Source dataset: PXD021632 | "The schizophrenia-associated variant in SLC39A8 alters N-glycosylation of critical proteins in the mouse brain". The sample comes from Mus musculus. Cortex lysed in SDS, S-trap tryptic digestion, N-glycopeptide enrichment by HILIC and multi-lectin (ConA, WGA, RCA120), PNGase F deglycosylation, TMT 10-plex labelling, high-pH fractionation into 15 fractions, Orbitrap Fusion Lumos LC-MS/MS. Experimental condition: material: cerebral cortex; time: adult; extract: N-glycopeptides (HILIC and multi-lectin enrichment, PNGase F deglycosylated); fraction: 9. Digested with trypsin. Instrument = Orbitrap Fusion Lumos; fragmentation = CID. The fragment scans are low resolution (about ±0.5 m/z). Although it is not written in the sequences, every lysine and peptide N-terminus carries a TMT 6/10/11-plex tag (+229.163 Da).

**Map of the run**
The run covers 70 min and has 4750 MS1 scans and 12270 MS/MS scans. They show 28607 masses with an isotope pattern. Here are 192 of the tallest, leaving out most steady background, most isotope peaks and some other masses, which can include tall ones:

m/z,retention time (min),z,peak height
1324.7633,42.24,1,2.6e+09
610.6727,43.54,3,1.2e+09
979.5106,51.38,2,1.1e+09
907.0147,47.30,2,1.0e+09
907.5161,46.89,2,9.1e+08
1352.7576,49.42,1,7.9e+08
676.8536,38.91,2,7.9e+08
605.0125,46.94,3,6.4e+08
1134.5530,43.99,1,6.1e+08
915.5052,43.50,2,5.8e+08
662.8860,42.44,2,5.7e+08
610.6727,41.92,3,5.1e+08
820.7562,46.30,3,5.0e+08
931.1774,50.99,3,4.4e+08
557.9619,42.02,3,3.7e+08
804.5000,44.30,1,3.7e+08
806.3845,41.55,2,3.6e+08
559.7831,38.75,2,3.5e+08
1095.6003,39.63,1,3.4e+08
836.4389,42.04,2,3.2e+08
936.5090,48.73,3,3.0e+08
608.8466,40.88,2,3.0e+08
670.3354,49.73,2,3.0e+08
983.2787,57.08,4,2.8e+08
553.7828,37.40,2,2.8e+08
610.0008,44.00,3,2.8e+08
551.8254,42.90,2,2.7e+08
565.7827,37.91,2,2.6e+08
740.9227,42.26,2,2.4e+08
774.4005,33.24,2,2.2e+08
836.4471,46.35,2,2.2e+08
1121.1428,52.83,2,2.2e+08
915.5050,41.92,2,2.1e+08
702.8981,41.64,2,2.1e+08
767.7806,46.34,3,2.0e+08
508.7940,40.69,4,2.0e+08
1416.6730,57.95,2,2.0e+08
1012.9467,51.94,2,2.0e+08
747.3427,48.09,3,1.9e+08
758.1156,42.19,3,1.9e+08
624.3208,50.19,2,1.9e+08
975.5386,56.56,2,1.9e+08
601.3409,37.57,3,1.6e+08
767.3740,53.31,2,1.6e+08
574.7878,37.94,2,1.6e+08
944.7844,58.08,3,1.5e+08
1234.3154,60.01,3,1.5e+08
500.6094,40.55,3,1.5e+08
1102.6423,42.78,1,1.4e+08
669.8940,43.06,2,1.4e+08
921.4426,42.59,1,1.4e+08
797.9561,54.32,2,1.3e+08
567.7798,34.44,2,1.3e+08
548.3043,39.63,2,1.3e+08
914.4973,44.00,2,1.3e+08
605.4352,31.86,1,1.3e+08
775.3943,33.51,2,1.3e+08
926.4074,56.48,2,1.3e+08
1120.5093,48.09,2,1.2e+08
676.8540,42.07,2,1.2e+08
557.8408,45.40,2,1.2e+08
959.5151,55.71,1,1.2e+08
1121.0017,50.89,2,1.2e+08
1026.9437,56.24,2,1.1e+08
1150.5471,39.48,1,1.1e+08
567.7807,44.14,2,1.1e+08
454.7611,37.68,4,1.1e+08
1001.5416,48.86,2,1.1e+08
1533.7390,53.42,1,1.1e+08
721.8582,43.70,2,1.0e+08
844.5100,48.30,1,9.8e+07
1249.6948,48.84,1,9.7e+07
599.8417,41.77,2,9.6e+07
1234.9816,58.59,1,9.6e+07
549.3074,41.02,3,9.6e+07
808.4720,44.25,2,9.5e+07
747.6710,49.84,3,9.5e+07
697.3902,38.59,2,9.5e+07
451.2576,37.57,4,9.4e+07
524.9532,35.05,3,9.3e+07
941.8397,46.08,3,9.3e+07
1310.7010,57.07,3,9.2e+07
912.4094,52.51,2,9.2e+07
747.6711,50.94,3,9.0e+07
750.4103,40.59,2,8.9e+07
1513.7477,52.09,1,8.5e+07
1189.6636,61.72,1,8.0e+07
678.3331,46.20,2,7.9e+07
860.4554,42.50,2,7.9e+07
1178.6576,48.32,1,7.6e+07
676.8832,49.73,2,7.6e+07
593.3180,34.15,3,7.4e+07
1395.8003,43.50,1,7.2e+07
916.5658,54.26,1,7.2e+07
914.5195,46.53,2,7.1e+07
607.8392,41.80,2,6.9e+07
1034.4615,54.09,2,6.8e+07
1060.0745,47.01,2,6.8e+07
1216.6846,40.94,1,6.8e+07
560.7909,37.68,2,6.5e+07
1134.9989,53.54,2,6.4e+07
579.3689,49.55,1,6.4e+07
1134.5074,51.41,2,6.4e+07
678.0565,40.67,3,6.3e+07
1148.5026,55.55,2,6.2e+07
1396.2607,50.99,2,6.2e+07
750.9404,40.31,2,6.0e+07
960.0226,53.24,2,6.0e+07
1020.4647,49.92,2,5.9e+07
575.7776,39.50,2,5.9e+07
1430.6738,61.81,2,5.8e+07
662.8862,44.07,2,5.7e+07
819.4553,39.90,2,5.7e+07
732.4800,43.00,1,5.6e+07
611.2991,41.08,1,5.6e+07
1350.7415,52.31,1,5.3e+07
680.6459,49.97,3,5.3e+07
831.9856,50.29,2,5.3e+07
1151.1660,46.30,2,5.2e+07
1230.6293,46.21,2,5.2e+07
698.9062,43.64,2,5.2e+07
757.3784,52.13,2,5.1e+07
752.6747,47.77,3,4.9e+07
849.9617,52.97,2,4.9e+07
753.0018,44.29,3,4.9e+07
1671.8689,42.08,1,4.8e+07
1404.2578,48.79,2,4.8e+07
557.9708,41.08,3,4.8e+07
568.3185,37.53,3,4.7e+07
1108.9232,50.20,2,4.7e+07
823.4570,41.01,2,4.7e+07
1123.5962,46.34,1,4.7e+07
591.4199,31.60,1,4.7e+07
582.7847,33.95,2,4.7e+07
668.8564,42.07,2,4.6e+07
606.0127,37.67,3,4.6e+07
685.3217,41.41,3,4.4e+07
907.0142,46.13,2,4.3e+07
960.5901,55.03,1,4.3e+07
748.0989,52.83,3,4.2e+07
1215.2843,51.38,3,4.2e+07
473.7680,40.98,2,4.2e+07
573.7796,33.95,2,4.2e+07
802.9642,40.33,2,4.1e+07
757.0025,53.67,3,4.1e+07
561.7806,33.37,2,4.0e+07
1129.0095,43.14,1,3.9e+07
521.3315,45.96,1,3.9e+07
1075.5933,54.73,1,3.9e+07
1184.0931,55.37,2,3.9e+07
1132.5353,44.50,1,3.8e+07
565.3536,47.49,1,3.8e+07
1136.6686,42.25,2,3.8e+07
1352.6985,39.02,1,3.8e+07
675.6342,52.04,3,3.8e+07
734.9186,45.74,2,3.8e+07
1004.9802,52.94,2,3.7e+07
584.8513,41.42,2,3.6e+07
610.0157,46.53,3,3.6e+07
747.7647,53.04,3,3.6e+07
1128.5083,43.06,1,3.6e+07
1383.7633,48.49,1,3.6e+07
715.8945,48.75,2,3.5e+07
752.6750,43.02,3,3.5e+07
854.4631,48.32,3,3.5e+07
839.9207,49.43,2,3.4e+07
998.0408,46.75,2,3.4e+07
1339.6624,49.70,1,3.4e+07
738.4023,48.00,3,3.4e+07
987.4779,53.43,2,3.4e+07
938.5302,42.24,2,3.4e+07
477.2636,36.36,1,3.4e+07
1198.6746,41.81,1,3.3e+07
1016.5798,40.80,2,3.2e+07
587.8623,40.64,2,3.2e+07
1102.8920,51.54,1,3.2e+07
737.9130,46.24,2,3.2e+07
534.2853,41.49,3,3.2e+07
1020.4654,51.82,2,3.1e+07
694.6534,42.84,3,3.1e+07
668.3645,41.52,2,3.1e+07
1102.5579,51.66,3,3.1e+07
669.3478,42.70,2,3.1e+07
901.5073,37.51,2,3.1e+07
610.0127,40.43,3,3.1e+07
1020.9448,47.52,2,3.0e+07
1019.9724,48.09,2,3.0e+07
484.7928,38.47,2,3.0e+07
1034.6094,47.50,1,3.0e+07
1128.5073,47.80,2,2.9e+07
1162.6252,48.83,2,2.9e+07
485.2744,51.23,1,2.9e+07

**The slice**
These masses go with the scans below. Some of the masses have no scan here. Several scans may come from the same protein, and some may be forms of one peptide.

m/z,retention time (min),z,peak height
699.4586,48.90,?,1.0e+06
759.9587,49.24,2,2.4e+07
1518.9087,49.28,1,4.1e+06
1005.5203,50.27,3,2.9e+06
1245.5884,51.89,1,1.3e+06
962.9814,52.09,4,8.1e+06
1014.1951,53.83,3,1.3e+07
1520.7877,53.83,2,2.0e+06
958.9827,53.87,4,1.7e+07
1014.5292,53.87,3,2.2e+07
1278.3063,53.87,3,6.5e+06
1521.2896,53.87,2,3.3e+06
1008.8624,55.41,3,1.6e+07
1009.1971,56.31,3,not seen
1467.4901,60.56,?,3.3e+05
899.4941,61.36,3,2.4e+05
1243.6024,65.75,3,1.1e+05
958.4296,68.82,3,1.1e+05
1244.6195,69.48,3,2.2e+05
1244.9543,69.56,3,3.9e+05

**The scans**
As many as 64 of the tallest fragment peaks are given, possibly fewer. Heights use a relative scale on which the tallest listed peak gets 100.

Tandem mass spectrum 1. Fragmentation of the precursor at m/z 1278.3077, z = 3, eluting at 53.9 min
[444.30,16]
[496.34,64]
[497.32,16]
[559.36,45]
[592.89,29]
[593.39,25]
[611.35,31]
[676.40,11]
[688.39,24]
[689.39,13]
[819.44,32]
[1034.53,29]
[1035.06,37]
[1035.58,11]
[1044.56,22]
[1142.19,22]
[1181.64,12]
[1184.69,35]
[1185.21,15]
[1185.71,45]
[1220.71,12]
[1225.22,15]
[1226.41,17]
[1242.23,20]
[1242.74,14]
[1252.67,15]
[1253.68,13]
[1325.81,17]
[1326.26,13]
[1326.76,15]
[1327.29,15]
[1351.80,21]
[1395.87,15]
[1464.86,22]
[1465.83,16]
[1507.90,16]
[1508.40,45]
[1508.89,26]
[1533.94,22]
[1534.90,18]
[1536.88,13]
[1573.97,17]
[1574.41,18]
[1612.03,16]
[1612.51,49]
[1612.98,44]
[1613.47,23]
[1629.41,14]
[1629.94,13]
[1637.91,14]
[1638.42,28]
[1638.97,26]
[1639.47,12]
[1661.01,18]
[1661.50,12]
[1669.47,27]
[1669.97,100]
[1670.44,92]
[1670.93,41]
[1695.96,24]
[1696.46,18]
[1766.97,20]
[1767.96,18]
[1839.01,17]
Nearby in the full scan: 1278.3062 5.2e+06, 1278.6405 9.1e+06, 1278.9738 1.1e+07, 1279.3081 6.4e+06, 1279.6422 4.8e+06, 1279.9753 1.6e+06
Peak annotations: 496.34 y4 | 611.35 y5 | 1184.69 y8 | 592.89 y8²⁺ | 1185.21 y19²⁺ | 1507.90 y25²⁺ | 1637.91 y27²⁺ | 444.30 b2 | 559.36 b3 | 688.39 b4 | 819.44 b5 | 1044.56 b7 | 1181.64 b8 | 1252.67 b9 | 1351.80 b10 | 676.40 b10²⁺ | 1464.86 b11 | 1612.03 b25²⁺ | 1669.47 b26²⁺ | 1508.89 y11-H2O | 497.32 y4 iso1 | 689.39 b4 iso1 | 1253.68 b9 iso1 | 1465.83 b11 iso1
Best match: VDDEMPQHAVLSGPNLFINNLN(deam)KTDN(deam)GTYR
Estimated confidence: 0.70
Competing matches: VDDEMPQHAVLSGPN(deam)LFINNLNKTDN(deam)GTYR, 0.10; anything else, 0.20
Localization is not certain.
Protein: Cell adhesion molecule 1 (Cadm1, Q8R5M8), if the peptide is right

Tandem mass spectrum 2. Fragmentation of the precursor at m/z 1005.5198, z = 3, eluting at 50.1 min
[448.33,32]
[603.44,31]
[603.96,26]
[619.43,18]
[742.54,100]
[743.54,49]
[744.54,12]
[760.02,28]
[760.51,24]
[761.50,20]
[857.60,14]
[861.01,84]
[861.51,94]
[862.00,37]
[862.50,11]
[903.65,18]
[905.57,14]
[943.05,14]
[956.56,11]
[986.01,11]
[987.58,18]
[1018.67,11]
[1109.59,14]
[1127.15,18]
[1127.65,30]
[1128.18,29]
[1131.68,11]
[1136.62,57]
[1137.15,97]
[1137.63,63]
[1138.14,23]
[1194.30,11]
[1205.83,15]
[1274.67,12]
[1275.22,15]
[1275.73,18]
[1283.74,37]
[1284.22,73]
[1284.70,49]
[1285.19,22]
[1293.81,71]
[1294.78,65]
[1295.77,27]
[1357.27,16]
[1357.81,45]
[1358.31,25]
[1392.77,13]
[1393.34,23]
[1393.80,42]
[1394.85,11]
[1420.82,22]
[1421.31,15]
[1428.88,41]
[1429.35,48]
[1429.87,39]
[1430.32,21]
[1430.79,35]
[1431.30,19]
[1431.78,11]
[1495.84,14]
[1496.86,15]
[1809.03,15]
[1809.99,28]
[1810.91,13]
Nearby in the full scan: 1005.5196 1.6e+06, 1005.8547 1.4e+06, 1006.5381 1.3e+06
Peak annotations: 742.54 y6 | 857.60 y7 | 956.56 y8 | 1293.81 y11 | 1495.84 y13 | 1809.03 y16 | 1127.15 y18²⁺ | 1283.74 y21²⁺ | 1357.27 y22²⁺ | 448.33 b2 | 1205.83 b7 | 603.44 b7²⁺ | 760.02 b10²⁺ | 861.01 b12²⁺ | 986.01 b14²⁺ | 1136.62 b17²⁺ | 1274.67 y21-H2O²⁺ or a8 | 743.54 y6 iso1 | 1294.78 y11 iso1 | 1496.86 y13 iso1
Best match: AFPSESKPSESN(deam)YSSVDNLNLLR via the M+1 peak
Estimated confidence: 0.80
Competing matches: anything else, 0.20
Protein: Secretogranin-3 (Scg3, P47867), if the peptide is right

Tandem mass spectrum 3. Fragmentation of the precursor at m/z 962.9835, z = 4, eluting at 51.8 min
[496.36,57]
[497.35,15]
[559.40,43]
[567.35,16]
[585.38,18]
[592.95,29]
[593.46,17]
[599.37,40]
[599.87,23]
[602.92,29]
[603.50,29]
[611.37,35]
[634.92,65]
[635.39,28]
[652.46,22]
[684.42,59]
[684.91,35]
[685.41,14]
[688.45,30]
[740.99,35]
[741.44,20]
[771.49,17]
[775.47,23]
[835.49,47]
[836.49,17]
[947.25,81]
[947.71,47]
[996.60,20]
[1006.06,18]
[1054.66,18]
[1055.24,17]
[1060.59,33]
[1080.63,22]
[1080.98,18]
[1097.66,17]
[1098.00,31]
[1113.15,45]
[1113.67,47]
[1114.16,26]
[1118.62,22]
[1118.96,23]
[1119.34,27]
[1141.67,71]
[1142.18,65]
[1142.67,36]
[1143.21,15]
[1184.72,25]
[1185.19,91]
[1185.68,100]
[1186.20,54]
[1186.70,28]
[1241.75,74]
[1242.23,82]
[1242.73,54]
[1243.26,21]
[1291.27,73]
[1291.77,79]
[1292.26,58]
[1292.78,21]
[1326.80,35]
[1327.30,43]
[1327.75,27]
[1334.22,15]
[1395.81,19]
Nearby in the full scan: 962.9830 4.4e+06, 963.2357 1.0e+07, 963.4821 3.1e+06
Peak annotations: 496.36 y4 | 611.37 y5 | 1184.72 y8 | 592.95 y8²⁺ | 1113.15 y17²⁺ | 1141.67 y18²⁺ | 1185.19 y19²⁺ | 1241.75 y20²⁺ | 1291.27 y21²⁺ | 1326.80 y22²⁺ | 1098.00 y27³⁺ | 559.40 b3 | 688.45 b4 | 835.49 b5 | 1060.59 b7 | 599.37 b8²⁺ | 634.92 b9²⁺ | 684.42 b10²⁺ | 740.99 b11²⁺ | 1080.63 b25³⁺ | 1118.96 b26³⁺ | 497.35 y4 iso1 | 836.49 b5 iso1
Best match: VDDEM(ox)PQHAVLSGPNLFINNLN(deam)KTDN(deam)GTYR
Estimated confidence: 0.50
Competing matches: VDDEM(ox)PQHAVLSGPN(deam)LFINNLNKTDN(deam)GTYR, 0.10; VDDEM(ox)PQHAVLSGPNLFIN(deam)NLNKTDN(deam)GTYR, 0.10; VDDEM(ox)PQHAVLSGPNLFINN(deam)LNKTDN(deam)GTYR, 0.10; anything else, 0.20
Localization is not certain.
Protein: Cell adhesion molecule 1 (Cadm1, Q8R5M8)

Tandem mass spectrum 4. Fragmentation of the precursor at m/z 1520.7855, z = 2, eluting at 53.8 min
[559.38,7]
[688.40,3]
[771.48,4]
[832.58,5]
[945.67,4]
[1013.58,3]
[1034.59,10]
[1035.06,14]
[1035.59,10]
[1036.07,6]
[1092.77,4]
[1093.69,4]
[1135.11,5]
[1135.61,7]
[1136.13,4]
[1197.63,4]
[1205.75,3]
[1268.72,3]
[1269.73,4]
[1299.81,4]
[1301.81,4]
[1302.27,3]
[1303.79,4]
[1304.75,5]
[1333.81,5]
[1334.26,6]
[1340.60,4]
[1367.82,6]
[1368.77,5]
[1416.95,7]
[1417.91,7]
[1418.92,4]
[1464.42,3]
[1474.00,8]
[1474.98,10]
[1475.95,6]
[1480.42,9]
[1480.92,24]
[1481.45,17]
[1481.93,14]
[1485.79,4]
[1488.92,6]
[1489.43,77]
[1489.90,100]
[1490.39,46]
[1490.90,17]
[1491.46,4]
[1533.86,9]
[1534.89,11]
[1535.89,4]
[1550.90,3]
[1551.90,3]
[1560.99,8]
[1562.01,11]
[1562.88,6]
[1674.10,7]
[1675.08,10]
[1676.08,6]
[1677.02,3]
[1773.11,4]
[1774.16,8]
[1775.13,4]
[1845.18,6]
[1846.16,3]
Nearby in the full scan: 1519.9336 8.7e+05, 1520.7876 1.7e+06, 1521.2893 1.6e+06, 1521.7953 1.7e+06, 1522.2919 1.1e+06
Peak annotations: 832.58 y5 | 945.67 y6 | 1092.77 y7 | 1205.75 y8 | 1416.95 y10 | 1474.00 y11 | 1560.99 y12 | 1674.10 y13 | 1773.11 y14 | 559.38 b3 | 688.40 b4 | 1197.63 b8 | 1268.72 b9 | 1367.82 b10 | 1480.92 b11 | 1301.81 y9-H2O | 1550.90 b12-NH3 | 1368.77 b10 iso1 | 1417.91 y10 iso1 | 1551.90 b12-NH3 iso1
Best match: VDDEM(ox)PQHAVLSGPNLFINNLN(deam)K
Estimated confidence: 0.35
Competing matches: VDDEM(ox)PQHAVLSGPNLFINN(deam)LNK, 0.30; VDDEM(ox)PQHAVLSGPNLFIN(deam)NLNK, 0.20
Localization is not certain.
Protein: Cell adhesion molecule 1 (Cadm1, Q8R5M8)

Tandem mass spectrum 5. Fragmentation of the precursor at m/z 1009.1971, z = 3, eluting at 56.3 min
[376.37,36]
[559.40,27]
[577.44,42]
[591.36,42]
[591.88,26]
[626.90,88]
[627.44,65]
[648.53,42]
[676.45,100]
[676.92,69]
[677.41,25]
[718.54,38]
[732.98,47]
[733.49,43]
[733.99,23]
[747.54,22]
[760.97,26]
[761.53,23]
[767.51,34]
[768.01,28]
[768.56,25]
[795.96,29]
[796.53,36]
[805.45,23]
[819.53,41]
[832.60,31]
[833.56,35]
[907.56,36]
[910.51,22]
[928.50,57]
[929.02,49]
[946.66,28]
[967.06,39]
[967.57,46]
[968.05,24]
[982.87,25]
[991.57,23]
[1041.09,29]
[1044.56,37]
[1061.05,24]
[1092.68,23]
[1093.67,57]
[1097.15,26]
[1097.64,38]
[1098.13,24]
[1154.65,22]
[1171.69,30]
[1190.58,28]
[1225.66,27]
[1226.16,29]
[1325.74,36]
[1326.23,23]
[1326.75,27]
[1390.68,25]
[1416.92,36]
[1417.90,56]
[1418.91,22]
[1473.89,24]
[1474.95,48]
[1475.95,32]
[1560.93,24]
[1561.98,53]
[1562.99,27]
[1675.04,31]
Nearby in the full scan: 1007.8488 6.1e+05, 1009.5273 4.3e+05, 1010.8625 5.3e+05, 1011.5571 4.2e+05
Peak annotations: 376.37 y1 | 718.54 y4 | 833.56 y5 | 946.66 y6 | 1093.67 y7 | 1417.90 y10 | 1474.95 y11 | 1561.98 y12 | 1675.04 y13 | 991.57 y16²⁺ | 559.40 b3 | 819.53 b5 | 1044.56 b7 | 591.36 b8²⁺ | 626.90 b9²⁺ | 676.45 b10²⁺ | 732.98 b11²⁺ | 910.51 b15²⁺ | 967.06 b16²⁺ | 1097.15 b18²⁺ | 1154.65 b19²⁺ | 1325.74 b22²⁺ | 982.87 y16-H2O²⁺ | 767.51 b12-H2O²⁺ | 795.96 b13-H2O²⁺ | 1418.91 y10 iso1 | 1475.95 y11 iso1 | 1562.99 y12 iso1
Best match: VDDEMPQHAVLSGPNLFIN(deam)NLN(deam)K
Estimated confidence: 0.70
Competing matches: VDDEMPQHAVLSGPNLFIN(deam)N(deam)LNK, 0.20
Localization is not certain.
Protein: Cell adhesion molecule 1 (Cadm1, Q8R5M8)

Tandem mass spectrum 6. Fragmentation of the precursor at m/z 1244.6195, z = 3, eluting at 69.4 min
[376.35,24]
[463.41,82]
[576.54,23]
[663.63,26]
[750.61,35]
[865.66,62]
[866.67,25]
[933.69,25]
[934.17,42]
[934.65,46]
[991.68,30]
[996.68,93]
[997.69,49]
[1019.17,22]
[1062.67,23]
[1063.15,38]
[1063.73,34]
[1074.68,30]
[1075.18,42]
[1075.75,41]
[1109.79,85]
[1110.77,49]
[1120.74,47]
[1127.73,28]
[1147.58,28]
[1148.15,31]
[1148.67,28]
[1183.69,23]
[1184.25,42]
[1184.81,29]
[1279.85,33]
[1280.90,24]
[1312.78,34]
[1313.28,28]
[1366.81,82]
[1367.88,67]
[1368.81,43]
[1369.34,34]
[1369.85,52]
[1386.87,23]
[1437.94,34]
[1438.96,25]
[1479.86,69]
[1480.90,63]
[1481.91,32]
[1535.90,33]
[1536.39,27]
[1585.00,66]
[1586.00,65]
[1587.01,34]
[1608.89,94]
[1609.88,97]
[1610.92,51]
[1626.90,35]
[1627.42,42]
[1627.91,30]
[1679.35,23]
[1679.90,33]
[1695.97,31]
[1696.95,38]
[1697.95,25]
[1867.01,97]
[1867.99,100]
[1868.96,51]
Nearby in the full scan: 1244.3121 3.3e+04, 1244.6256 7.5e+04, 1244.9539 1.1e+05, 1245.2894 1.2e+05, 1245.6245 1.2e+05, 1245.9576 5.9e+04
Peak annotations: 376.35 y1 | 463.41 y2 | 576.54 y3 | 663.63 y4 | 750.61 y5 | 865.66 y6 | 996.68 y7 | 1109.79 y8 | 1279.85 y10 | 1437.94 y12 | 1585.00 y13 | 933.69 y16²⁺ | 1019.17 y18²⁺ | 1062.67 y19²⁺ | 991.68 b7 | 1120.74 b8 | 1479.86 b11 | 1608.89 b12 | 1695.97 b13 | 1867.01 b15 | 1074.68 b18²⁺ | 1148.15 b19²⁺ | 1183.69 b20²⁺ or y21²⁺ | 1366.81 b10 or y11 | 866.67 y6 iso1 | 997.69 y7 iso1 | 1110.77 y8 iso1 | 1280.90 y10 iso1 | 1438.96 y12 iso1 | 1480.90 b11 iso1 | 1586.00 y13 iso1 | 1609.88 b12 iso1 | 1696.95 b13 iso1 | 1867.99 b15 iso1
Best match: TTTSEELEDMLESGNPAIFASGIIMDSSISK
Estimated confidence: 0.99
Protein: Syntaxin-1A (Stx1a, O35526)

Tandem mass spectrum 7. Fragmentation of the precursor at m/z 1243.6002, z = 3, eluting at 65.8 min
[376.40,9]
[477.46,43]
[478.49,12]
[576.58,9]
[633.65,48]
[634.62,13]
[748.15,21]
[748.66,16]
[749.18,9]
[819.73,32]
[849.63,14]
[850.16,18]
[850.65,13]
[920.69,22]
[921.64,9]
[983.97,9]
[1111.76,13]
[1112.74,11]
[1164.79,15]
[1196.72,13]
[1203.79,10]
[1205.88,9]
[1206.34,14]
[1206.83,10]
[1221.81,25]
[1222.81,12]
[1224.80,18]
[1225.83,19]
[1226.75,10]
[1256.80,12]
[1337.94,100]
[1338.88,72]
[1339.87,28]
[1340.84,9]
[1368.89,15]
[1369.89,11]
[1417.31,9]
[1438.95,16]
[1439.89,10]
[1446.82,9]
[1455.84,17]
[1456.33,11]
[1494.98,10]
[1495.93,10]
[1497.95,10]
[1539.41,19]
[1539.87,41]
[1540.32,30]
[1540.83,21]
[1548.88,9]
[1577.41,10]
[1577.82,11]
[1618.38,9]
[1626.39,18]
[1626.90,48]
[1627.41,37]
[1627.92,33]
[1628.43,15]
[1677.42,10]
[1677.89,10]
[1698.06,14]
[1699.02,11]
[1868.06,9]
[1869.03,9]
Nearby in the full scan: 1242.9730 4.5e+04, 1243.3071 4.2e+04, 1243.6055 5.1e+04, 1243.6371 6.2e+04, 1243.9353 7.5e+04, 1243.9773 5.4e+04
Peak annotations: 376.40 y1 | 477.46 y2 | 576.58 y3 | 633.65 y4 | 819.73 y5 | 920.69 y6 | 1164.79 y8 | 1221.81 y9 | 1368.89 y10 | 1626.90 y12 | 1698.06 y13 | 849.63 y13²⁺ | 1196.72 y19²⁺ | 1111.76 b8 | 1224.80 b9 | 1337.94 b10 | 1438.95 b11 | 1455.84 b24²⁺ | 1548.88 b25²⁺ | 1577.41 b26²⁺ | 1677.42 b28²⁺ | 1203.79 y9-H2O | 1206.83 b9-H2O | 1446.82 b24-H2O²⁺ | 1539.87 b25-H2O²⁺ | 1497.95 y11 or y24²⁺ | 478.49 y2 iso1 | 634.62 y4 iso1 | 921.64 y6 iso1 | 1112.74 b8 iso1 | 1222.81 y9 iso1 | 1338.88 b10 iso1 | 1369.89 y10 iso1 | 1439.89 b11 iso1 | 1699.02 y13 iso1
Best match: SGTIFDNFLITN(deam)DEAYAEEFGN(deam)ETWGVTK
Estimated confidence: 0.50
Competing matches: SGTIFDN(deam)FLITNDEAYAEEFGN(deam)ETWGVTK, 0.20; anything else, 0.30
Localization is not certain.
Protein: Calreticulin (Calr, P14211), if the peptide is right

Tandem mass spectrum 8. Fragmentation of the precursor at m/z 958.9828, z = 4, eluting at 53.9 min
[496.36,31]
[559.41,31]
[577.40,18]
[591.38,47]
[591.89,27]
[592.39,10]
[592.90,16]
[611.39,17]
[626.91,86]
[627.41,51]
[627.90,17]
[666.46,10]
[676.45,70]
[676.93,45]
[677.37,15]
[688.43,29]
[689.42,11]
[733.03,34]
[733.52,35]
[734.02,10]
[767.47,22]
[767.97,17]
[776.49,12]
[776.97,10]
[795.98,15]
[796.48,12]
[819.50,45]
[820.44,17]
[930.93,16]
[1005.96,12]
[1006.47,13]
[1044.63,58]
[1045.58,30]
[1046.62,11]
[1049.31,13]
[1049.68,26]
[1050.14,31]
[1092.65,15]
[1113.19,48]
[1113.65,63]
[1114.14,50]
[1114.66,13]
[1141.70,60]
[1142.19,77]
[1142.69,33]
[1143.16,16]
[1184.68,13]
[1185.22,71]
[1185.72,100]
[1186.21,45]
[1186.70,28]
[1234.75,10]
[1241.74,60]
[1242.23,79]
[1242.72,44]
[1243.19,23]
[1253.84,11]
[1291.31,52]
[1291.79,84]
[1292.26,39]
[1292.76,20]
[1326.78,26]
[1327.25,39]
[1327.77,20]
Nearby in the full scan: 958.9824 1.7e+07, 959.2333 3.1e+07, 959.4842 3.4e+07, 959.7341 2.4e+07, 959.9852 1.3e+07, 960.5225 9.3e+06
Peak annotations: 496.36 y4 | 611.39 y5 | 1184.68 y8 | 1113.19 y17²⁺ | 1141.70 y18²⁺ | 1185.22 y19²⁺ | 1241.74 y20²⁺ | 1291.31 y21²⁺ | 1326.78 y22²⁺ | 1049.31 y26³⁺ | 559.41 b3 | 688.43 b4 | 819.50 b5 | 1044.63 b7 | 591.38 b8²⁺ | 626.91 b9²⁺ | 676.45 b10²⁺ | 733.03 b11²⁺ | 776.49 b12²⁺ | 689.42 b4 iso1 | 820.44 b5 iso1 | 1045.58 b7 iso1
Best match: VDDEMPQHAVLSGPNLFINNLN(deam)KTDN(deam)GTYR
Estimated confidence: 0.35
Competing matches: VDDEMPQHAVLSGPN(deam)LFINNLNKTDN(deam)GTYR, 0.35; VDDEMPQHAVLSGPNLFIN(deam)NLNKTDN(deam)GTYR, 0.10; VDDEMPQHAVLSGPNLFINN(deam)LNKTDN(deam)GTYR, 0.10; anything else, 0.10
Localization is not certain.
Protein: Cell adhesion molecule 1 (Cadm1, Q8R5M8)

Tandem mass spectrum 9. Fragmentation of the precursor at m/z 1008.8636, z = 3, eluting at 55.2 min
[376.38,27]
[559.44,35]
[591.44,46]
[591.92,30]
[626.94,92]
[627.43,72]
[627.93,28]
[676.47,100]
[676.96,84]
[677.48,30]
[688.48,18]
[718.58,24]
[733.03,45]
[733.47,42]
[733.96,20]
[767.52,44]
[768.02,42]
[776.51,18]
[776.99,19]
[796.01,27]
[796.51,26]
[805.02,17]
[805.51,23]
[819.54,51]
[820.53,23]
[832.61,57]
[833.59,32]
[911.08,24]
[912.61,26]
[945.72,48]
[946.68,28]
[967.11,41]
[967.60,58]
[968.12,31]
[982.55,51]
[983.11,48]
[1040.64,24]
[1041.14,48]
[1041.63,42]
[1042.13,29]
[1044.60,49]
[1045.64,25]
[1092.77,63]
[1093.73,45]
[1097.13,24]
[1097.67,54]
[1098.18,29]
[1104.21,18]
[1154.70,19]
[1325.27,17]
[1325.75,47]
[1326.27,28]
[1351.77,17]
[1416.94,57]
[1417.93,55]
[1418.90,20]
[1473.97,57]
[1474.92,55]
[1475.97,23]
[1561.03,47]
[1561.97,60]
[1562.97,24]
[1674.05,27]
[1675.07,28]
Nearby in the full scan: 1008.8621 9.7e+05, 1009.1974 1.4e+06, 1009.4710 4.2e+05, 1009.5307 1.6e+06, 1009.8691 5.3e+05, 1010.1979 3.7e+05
Peak annotations: 376.38 y1 | 718.58 y4 | 832.61 y5 | 945.72 y6 | 1092.77 y7 | 1416.94 y10 | 1473.97 y11 | 1561.03 y12 | 1674.05 y13 | 559.44 b3 | 688.48 b4 | 819.54 b5 | 1044.60 b7 | 591.44 b8²⁺ | 626.94 b9²⁺ | 1351.77 b10 | 676.47 b10²⁺ | 733.03 b11²⁺ | 776.51 b12²⁺ | 805.02 b13²⁺ | 967.11 b16²⁺ | 1040.64 b17²⁺ | 1097.13 b18²⁺ | 1325.27 b22²⁺ | 767.52 b12-H2O²⁺ | 796.01 b13-H2O²⁺ | 820.53 b5 iso1 | 833.59 y5 iso1 | 946.68 y6 iso1 | 1045.64 b7 iso1 | 1093.73 y7 iso1 | 1417.93 y10 iso1 | 1474.92 y11 iso1 | 1675.07 y13 iso1
Best match: VDDEMPQHAVLSGPNLFINNLN(deam)K
Estimated confidence: 0.50
Competing matches: VDDEMPQHAVLSGPNLFINN(deam)LNK, 0.35; VDDEMPQHAVLSGPNLFIN(deam)NLNK, 0.15
Localization is not certain.
Protein: Cell adhesion molecule 1 (Cadm1, Q8R5M8)

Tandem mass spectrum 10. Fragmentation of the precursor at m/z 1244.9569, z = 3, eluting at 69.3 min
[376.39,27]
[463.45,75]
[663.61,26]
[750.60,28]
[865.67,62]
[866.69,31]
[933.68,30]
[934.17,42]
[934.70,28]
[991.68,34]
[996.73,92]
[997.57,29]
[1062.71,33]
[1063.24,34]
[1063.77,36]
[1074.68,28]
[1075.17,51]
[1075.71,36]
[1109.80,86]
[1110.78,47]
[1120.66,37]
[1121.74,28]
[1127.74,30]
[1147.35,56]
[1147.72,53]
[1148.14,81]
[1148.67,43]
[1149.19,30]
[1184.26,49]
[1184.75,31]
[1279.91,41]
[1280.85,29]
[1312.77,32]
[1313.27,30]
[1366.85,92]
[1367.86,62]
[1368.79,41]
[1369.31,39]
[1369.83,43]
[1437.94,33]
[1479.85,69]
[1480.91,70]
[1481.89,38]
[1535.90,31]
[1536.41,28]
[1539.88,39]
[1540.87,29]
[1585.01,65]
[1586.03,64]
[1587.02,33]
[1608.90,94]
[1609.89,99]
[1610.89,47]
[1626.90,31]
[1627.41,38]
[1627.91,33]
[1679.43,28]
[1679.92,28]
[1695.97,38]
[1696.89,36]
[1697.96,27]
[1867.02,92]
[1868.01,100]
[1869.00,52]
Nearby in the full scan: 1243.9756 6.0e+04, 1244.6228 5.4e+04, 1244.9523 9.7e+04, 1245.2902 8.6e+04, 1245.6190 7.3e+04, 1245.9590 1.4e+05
Compared with scan 6, the neutral mass is about 1.01 Da heavier. Recurring here: that scan's y5, y6, y7, y8, y10, y12, y13 and y16²⁺.
Peak annotations: 376.39 y1 | 463.45 y2 | 663.61 y4 | 750.60 y5 | 865.67 y6 | 996.73 y7 | 1109.80 y8 | 1279.91 y10 | 1437.94 y12 | 1585.01 y13 | 933.68 y16²⁺ | 1063.24 y19²⁺ | 1127.74 y20²⁺ | 991.68 b7 | 1120.66 b8 | 1479.85 b11 | 1608.90 b12 | 1695.97 b13 | 1075.17 b18²⁺ | 1312.77 b23²⁺ | 1369.31 b24²⁺ | 1535.90 b27²⁺ | 1679.43 b30²⁺ | 1626.90 b29-H2O²⁺ | 1184.26 y21²⁺ or b20²⁺ | 1366.85 y11 or b10 | 866.69 y6 iso1 | 997.57 y7 iso1 | 1110.78 y8 iso1 | 1121.74 b8 iso1 | 1280.85 y10 iso1 | 1480.91 b11 iso1 | 1586.03 y13 iso1 | 1609.89 b12 iso1 | 1696.89 b13 iso1
Best match: TTTSEELEDMLESGN(deam)PAIFASGIIMDSSISK
Estimated confidence: 0.65
Competing matches: TTTSEELEDMLESGNPAIFASGIIMDSSISK via the M+1 peak, 0.15; anything else, 0.20
A deamidated peptide is hard to tell from a heavier isotope of the unmodified one.
Protein: Syntaxin-1A (Stx1a, O35526)

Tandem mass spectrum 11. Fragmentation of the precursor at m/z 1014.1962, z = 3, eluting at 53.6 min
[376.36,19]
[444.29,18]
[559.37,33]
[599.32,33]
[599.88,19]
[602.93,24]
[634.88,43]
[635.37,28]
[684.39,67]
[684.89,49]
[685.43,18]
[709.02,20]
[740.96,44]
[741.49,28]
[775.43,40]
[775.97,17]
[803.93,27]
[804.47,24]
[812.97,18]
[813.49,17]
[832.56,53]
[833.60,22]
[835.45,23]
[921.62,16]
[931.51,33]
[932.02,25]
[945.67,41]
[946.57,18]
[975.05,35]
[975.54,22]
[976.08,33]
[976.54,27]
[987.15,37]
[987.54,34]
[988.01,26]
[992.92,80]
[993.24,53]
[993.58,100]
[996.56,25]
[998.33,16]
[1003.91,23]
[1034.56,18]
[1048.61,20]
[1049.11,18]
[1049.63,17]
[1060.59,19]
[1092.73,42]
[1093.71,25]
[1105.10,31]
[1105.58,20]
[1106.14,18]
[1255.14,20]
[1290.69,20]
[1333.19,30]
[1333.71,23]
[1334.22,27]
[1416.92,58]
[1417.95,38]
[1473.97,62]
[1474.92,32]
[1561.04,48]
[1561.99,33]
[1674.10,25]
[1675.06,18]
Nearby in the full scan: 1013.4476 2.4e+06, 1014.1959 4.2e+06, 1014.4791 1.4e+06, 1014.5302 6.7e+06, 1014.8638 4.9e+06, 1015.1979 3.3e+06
Peak annotations: 376.36 y1 | 832.56 y5 | 945.67 y6 | 1092.73 y7 | 1416.92 y10 | 709.02 y10²⁺ | 1473.97 y11 | 1561.04 y12 | 1674.10 y13 | 444.29 b2 | 559.37 b3 | 835.45 b5 | 1060.59 b7 | 599.32 b8²⁺ | 634.88 b9²⁺ | 684.39 b10²⁺ | 740.96 b11²⁺ | 812.97 b13²⁺ | 975.05 b16²⁺ | 1048.61 b17²⁺ | 1105.10 b18²⁺ | 1333.19 b22²⁺ | 803.93 b13-H2O²⁺ | 833.60 y5 iso1 | 946.57 y6 iso1 | 1093.71 y7 iso1 | 1417.95 y10 iso1 | 1474.92 y11 iso1 | 1561.99 y12 iso1 | 1675.06 y13 iso1
Best match: VDDEM(ox)PQHAVLSGPNLFINN(deam)LNK
Estimated confidence: 0.55
Competing matches: VDDEM(ox)PQHAVLSGPNLFINNLN(deam)K, 0.25; VDDEM(ox)PQHAVLSGPNLFIN(deam)NLNK, 0.15
Localization is not certain.
Protein: Cell adhesion molecule 1 (Cadm1, Q8R5M8)

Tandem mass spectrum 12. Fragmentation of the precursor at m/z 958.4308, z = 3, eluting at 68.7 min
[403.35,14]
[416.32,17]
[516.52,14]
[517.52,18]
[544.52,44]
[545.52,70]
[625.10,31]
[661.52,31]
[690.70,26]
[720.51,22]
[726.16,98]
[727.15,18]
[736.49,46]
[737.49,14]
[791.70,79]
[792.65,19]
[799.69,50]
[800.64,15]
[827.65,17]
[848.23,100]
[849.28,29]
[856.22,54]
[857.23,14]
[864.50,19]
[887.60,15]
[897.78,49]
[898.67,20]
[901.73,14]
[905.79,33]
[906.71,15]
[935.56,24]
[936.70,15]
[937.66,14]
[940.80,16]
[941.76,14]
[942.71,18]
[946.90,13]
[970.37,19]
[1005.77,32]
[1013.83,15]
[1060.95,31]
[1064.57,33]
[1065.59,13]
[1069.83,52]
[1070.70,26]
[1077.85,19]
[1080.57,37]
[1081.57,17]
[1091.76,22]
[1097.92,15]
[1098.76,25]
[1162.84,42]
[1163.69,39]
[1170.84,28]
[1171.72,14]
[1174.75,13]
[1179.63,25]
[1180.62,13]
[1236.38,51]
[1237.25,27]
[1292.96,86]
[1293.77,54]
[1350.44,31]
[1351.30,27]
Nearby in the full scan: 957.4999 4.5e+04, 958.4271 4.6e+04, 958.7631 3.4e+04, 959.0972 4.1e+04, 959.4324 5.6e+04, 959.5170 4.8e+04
Peak annotations: 403.35 y3 | 736.49 y6 | 864.50 y7 | 1080.57 y9 | 1179.63 y10 | 625.10 b8²⁺ | 690.70 b9²⁺ | 726.16 b10²⁺ | 791.70 b11²⁺ | 848.23 b12²⁺ | 897.78 b13²⁺ | 1005.77 b15²⁺ | 1069.83 b16²⁺ | 1162.84 b18²⁺ | 1236.38 b19²⁺ | 1292.96 b20²⁺ | 1350.44 b21²⁺ | 737.49 y6 iso1 | 1081.57 y9 iso1 | 1180.62 y10 iso1
Best match: ELHDMFMDMAMLVESQGEM(ox)IDR
Estimated confidence: 0.85
Competing matches: ELHDMFMDMAM(ox)LVESQGEMIDR, 0.10
Localization is not certain.
Protein: Syntaxin-1A (Stx1a, O35526)

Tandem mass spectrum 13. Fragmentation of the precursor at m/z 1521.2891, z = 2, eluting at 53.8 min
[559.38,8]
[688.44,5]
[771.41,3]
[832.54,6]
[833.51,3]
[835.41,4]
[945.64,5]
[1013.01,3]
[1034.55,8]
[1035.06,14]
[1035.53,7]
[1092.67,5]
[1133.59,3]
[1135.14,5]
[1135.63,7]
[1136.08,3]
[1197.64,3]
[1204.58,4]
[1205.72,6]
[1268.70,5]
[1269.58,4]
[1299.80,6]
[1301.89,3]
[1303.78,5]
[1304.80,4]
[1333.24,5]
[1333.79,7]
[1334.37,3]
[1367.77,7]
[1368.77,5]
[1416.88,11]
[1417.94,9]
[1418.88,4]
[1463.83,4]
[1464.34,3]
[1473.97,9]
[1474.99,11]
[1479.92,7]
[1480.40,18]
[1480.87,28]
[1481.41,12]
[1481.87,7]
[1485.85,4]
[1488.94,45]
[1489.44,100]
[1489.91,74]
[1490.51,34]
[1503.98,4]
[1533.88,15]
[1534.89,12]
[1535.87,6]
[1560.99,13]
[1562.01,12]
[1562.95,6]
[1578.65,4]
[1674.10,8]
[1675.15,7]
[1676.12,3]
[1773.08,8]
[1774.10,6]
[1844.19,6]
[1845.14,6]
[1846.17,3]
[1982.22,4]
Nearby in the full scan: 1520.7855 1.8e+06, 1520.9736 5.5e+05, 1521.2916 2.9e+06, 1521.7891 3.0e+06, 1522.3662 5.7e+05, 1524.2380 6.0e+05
Peak annotations: 832.54 y5 | 945.64 y6 | 1092.67 y7 | 1205.72 y8 | 1416.88 y10 | 1473.97 y11 | 1560.99 y12 | 1674.10 y13 | 1773.08 y14 | 1844.19 y15 | 559.38 b3 | 688.44 b4 | 835.41 b5 | 1197.64 b8 | 1268.70 b9 | 1367.77 b10 | 1480.87 b11 | 1301.89 y9-H2O | 1463.83 b11-NH3 | 833.51 y5 iso1 | 1269.58 b9 iso1 | 1368.77 b10 iso1 | 1417.94 y10 iso1 | 1562.01 y12 iso1 | 1675.15 y13 iso1 | 1774.10 y14 iso1 | 1845.14 y15 iso1
Best match: VDDEM(ox)PQHAVLSGPNLFINNLN(deam)K via the M+1 peak
Estimated confidence: 0.55
Competing matches: VDDEM(ox)PQHAVLSGPNLFIN(deam)NLNK via the M+1 peak, 0.25; anything else, 0.20
Protein: Cell adhesion molecule 1 (Cadm1, Q8R5M8), if the peptide is right

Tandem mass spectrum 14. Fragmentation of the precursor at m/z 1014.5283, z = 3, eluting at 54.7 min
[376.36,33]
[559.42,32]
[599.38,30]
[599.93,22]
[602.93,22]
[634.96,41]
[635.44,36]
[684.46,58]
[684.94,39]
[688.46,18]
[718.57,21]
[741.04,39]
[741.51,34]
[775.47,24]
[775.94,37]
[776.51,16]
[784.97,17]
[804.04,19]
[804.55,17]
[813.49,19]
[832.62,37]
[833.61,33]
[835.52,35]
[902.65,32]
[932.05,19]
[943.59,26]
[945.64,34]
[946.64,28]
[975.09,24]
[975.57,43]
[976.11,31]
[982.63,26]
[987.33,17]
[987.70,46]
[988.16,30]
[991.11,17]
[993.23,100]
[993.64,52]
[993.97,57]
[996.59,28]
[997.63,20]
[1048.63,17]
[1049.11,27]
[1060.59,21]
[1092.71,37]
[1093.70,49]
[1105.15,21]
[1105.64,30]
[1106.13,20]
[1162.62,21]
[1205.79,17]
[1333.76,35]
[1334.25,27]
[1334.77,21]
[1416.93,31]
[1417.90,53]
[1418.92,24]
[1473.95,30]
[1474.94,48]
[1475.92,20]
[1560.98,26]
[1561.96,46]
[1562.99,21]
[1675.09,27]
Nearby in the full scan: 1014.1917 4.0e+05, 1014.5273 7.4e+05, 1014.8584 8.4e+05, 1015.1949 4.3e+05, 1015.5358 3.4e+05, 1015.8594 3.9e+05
Peak annotations: 376.36 y1 | 718.57 y4 | 832.62 y5 | 945.64 y6 | 1092.71 y7 | 1205.79 y8 | 1416.93 y10 | 1473.95 y11 | 1560.98 y12 | 991.11 y16²⁺ | 559.42 b3 | 688.46 b4 | 835.52 b5 | 599.93 b8²⁺ | 635.44 b9²⁺ | 684.94 b10²⁺ | 741.51 b11²⁺ | 784.97 b12²⁺ | 813.49 b13²⁺ | 975.57 b16²⁺ | 1049.11 b17²⁺ | 1105.64 b18²⁺ | 1162.62 b19²⁺ | 1333.76 b22²⁺ | 775.94 b12-H2O²⁺ | 804.55 b13-H2O²⁺
Best match: VDDEM(ox)PQ(deam)HAVLSGPNLFINN(deam)LNK
Estimated confidence: 0.20
Competing matches: VDDEM(ox)PQ(deam)HAVLSGPNLFINNLN(deam)K, 0.20; VDDEM(ox)PQHAVLSGPN(deam)LFINN(deam)LNK, 0.10; VDDEM(ox)PQHAVLSGPN(deam)LFINNLN(deam)K, 0.10; anything else, 0.40
Localization is not certain.
Protein: Cell adhesion molecule 1 (Cadm1, Q8R5M8), if the peptide is right

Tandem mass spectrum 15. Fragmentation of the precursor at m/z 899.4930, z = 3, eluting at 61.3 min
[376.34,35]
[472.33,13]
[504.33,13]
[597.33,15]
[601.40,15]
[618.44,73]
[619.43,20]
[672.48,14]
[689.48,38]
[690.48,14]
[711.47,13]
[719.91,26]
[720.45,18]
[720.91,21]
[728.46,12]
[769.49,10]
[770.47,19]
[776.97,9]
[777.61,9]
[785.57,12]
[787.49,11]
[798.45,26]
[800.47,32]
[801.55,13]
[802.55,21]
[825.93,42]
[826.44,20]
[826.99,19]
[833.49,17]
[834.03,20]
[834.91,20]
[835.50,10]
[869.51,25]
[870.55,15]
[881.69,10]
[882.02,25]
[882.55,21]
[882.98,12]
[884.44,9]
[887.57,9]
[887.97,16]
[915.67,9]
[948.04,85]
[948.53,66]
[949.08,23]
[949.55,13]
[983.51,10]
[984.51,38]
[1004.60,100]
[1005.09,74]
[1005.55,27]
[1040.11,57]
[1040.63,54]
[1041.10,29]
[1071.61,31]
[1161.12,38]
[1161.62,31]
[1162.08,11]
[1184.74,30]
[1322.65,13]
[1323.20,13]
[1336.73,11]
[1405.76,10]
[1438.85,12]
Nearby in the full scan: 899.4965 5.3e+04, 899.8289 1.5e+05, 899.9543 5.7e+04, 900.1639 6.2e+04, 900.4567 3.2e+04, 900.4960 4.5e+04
Peak annotations: 376.34 y1 | 504.33 y2 | 618.44 y3 | 689.48 y4 | 802.55 y5 | 915.67 y6 | 472.33 b2 | 770.47 b5 | 869.51 b6 | 984.51 b7 | 1438.85 b11 | 719.91 b11²⁺ | 834.91 b13²⁺ | 948.04 b15²⁺ | 1004.60 b16²⁺ | 1040.11 b17²⁺ | 1161.12 b19²⁺ | 601.40 y3-NH3 | 672.48 y4-NH3 | 825.93 b13-H2O²⁺ | 882.55 b14-H2O²⁺ | 619.43 y3 iso1 | 690.48 y4 iso1 | 870.55 b6 iso1
Best match: LEPNSVDPEN(deam)ITEILIANQK
Estimated confidence: 0.90
Protein: BDNF/NT-3 growth factors receptor (Ntrk2, P15209)

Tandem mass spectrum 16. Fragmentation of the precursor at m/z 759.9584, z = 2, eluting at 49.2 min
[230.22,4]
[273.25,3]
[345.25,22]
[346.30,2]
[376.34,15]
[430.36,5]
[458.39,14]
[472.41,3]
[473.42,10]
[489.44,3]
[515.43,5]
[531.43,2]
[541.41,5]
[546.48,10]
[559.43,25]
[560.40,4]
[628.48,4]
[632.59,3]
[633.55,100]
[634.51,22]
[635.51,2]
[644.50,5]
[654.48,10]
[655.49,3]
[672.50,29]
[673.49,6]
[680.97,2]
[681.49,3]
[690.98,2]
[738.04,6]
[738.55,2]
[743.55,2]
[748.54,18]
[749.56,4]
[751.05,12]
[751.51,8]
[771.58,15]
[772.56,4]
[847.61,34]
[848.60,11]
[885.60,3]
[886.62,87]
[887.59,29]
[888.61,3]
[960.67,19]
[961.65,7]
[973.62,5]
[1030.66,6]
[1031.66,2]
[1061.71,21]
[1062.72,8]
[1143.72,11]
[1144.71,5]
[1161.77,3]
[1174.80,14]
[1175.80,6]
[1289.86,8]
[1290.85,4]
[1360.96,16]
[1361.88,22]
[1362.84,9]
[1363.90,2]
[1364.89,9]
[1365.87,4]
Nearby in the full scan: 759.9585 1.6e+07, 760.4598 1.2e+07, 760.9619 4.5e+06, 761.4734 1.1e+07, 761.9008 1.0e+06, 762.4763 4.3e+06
Peak annotations: 376.34 y1 | 489.44 y2 | 546.48 y3 | 633.55 y4 | 748.54 y5 | 847.61 y6 | 960.67 y7 | 1061.71 y8 | 1174.80 y9 | 345.25 b1 | 458.39 b2 | 559.43 b3 | 672.50 b4 | 771.58 b5 | 886.62 b6 | 973.62 b7 | 1030.66 b8 | 1143.72 b9 | 472.41 y2-NH3 | 541.41 b3-H2O | 654.48 b4-H2O | 430.36 a2 | 644.50 a4 | 743.55 a5 | 751.05 precursor-H2O²⁺ | 560.40 b3 iso1 | 634.51 y4 iso1 | 673.49 b4 iso1 | 749.56 y5 iso1 | 772.56 b5 iso1 | 848.60 y6 iso1 | 887.59 b6 iso1 | 961.65 y7 iso1 | 1031.66 b8 iso1 | 1062.72 y8 iso1 | 1144.71 b9 iso1 | 1175.80 y9 iso1
Best match: N(deam)LTIVDSGLK
Estimated confidence: 0.99
Protein: BDNF/NT-3 growth factors receptor (Ntrk2, P15209)

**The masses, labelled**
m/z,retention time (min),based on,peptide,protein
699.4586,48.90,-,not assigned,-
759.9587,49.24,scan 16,N(deam)LTIVDSGLK,Ntrk2
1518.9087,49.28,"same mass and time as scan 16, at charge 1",N(deam)LTIVDSGLK,Ntrk2
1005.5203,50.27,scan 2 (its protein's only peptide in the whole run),AFPSESKPSESN(deam)YSSVDNLNLLR via the M+1 peak (uncertain),"Scg3, if the peptide is right (rests on one peptide)"
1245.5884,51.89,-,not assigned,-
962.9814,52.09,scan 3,VDDEM(ox)PQHAVLSGPNLFINNLN(deam)KTDN(deam)GTYR (site uncertain),Cadm1
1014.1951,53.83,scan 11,VDDEM(ox)PQHAVLSGPNLFINN(deam)LNK (site uncertain),Cadm1
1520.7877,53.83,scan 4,VDDEM(ox)PQHAVLSGPNLFINNLN(deam)K (site uncertain),Cadm1
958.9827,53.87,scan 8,VDDEMPQHAVLSGPNLFINNLN(deam)KTDN(deam)GTYR (site uncertain),Cadm1
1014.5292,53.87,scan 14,VDDEM(ox)PQ(deam)HAVLSGPNLFINN(deam)LNK (only a guess),"Cadm1, if the peptide is right"
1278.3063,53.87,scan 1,VDDEMPQHAVLSGPNLFINNLN(deam)KTDN(deam)GTYR (uncertain),"Cadm1, if the peptide is right"
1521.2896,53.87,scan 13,VDDEM(ox)PQHAVLSGPNLFINNLN(deam)K via the M+1 peak (uncertain),"Cadm1, if the peptide is right"
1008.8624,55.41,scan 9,VDDEMPQHAVLSGPNLFINNLN(deam)K (site uncertain),Cadm1
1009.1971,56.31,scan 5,VDDEMPQHAVLSGPNLFIN(deam)NLN(deam)K (site uncertain),Cadm1
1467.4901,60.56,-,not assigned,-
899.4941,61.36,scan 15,LEPNSVDPEN(deam)ITEILIANQK,Ntrk2
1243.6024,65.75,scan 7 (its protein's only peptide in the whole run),SGTIFDNFLITN(deam)DEAYAEEFGN(deam)ETWGVTK (only a guess),"Calr, if the peptide is right (rests on one peptide)"
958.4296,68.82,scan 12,ELHDMFMDMAMLVESQGEM(ox)IDR (site uncertain),Stx1a
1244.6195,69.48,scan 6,TTTSEELEDMLESGNPAIFASGIIMDSSISK,Stx1a
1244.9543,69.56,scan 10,TTTSEELEDMLESGN(deam)PAIFASGIIMDSSISK (uncertain),Stx1a

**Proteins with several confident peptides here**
- Scans 3, 4, 5, 8, 9 and 11: 2 peptides of Cell adhesion molecule 1 (Cadm1, Q8R5M8). These scans cover residues 286-315 of its 456 residues. Scans 1, 13 and 14 may belong here too.
- Scans 6, 10 and 12: 2 peptides of Syntaxin-1A (Stx1a, O35526). These scans cover residues 159-189 and 211-232 of its 288 residues.
- Scans 15 and 16: 2 peptides of BDNF/NT-3 growth factors receptor (Ntrk2, P15209). These scans cover residues 58-77 and 95-104 of its 821 residues.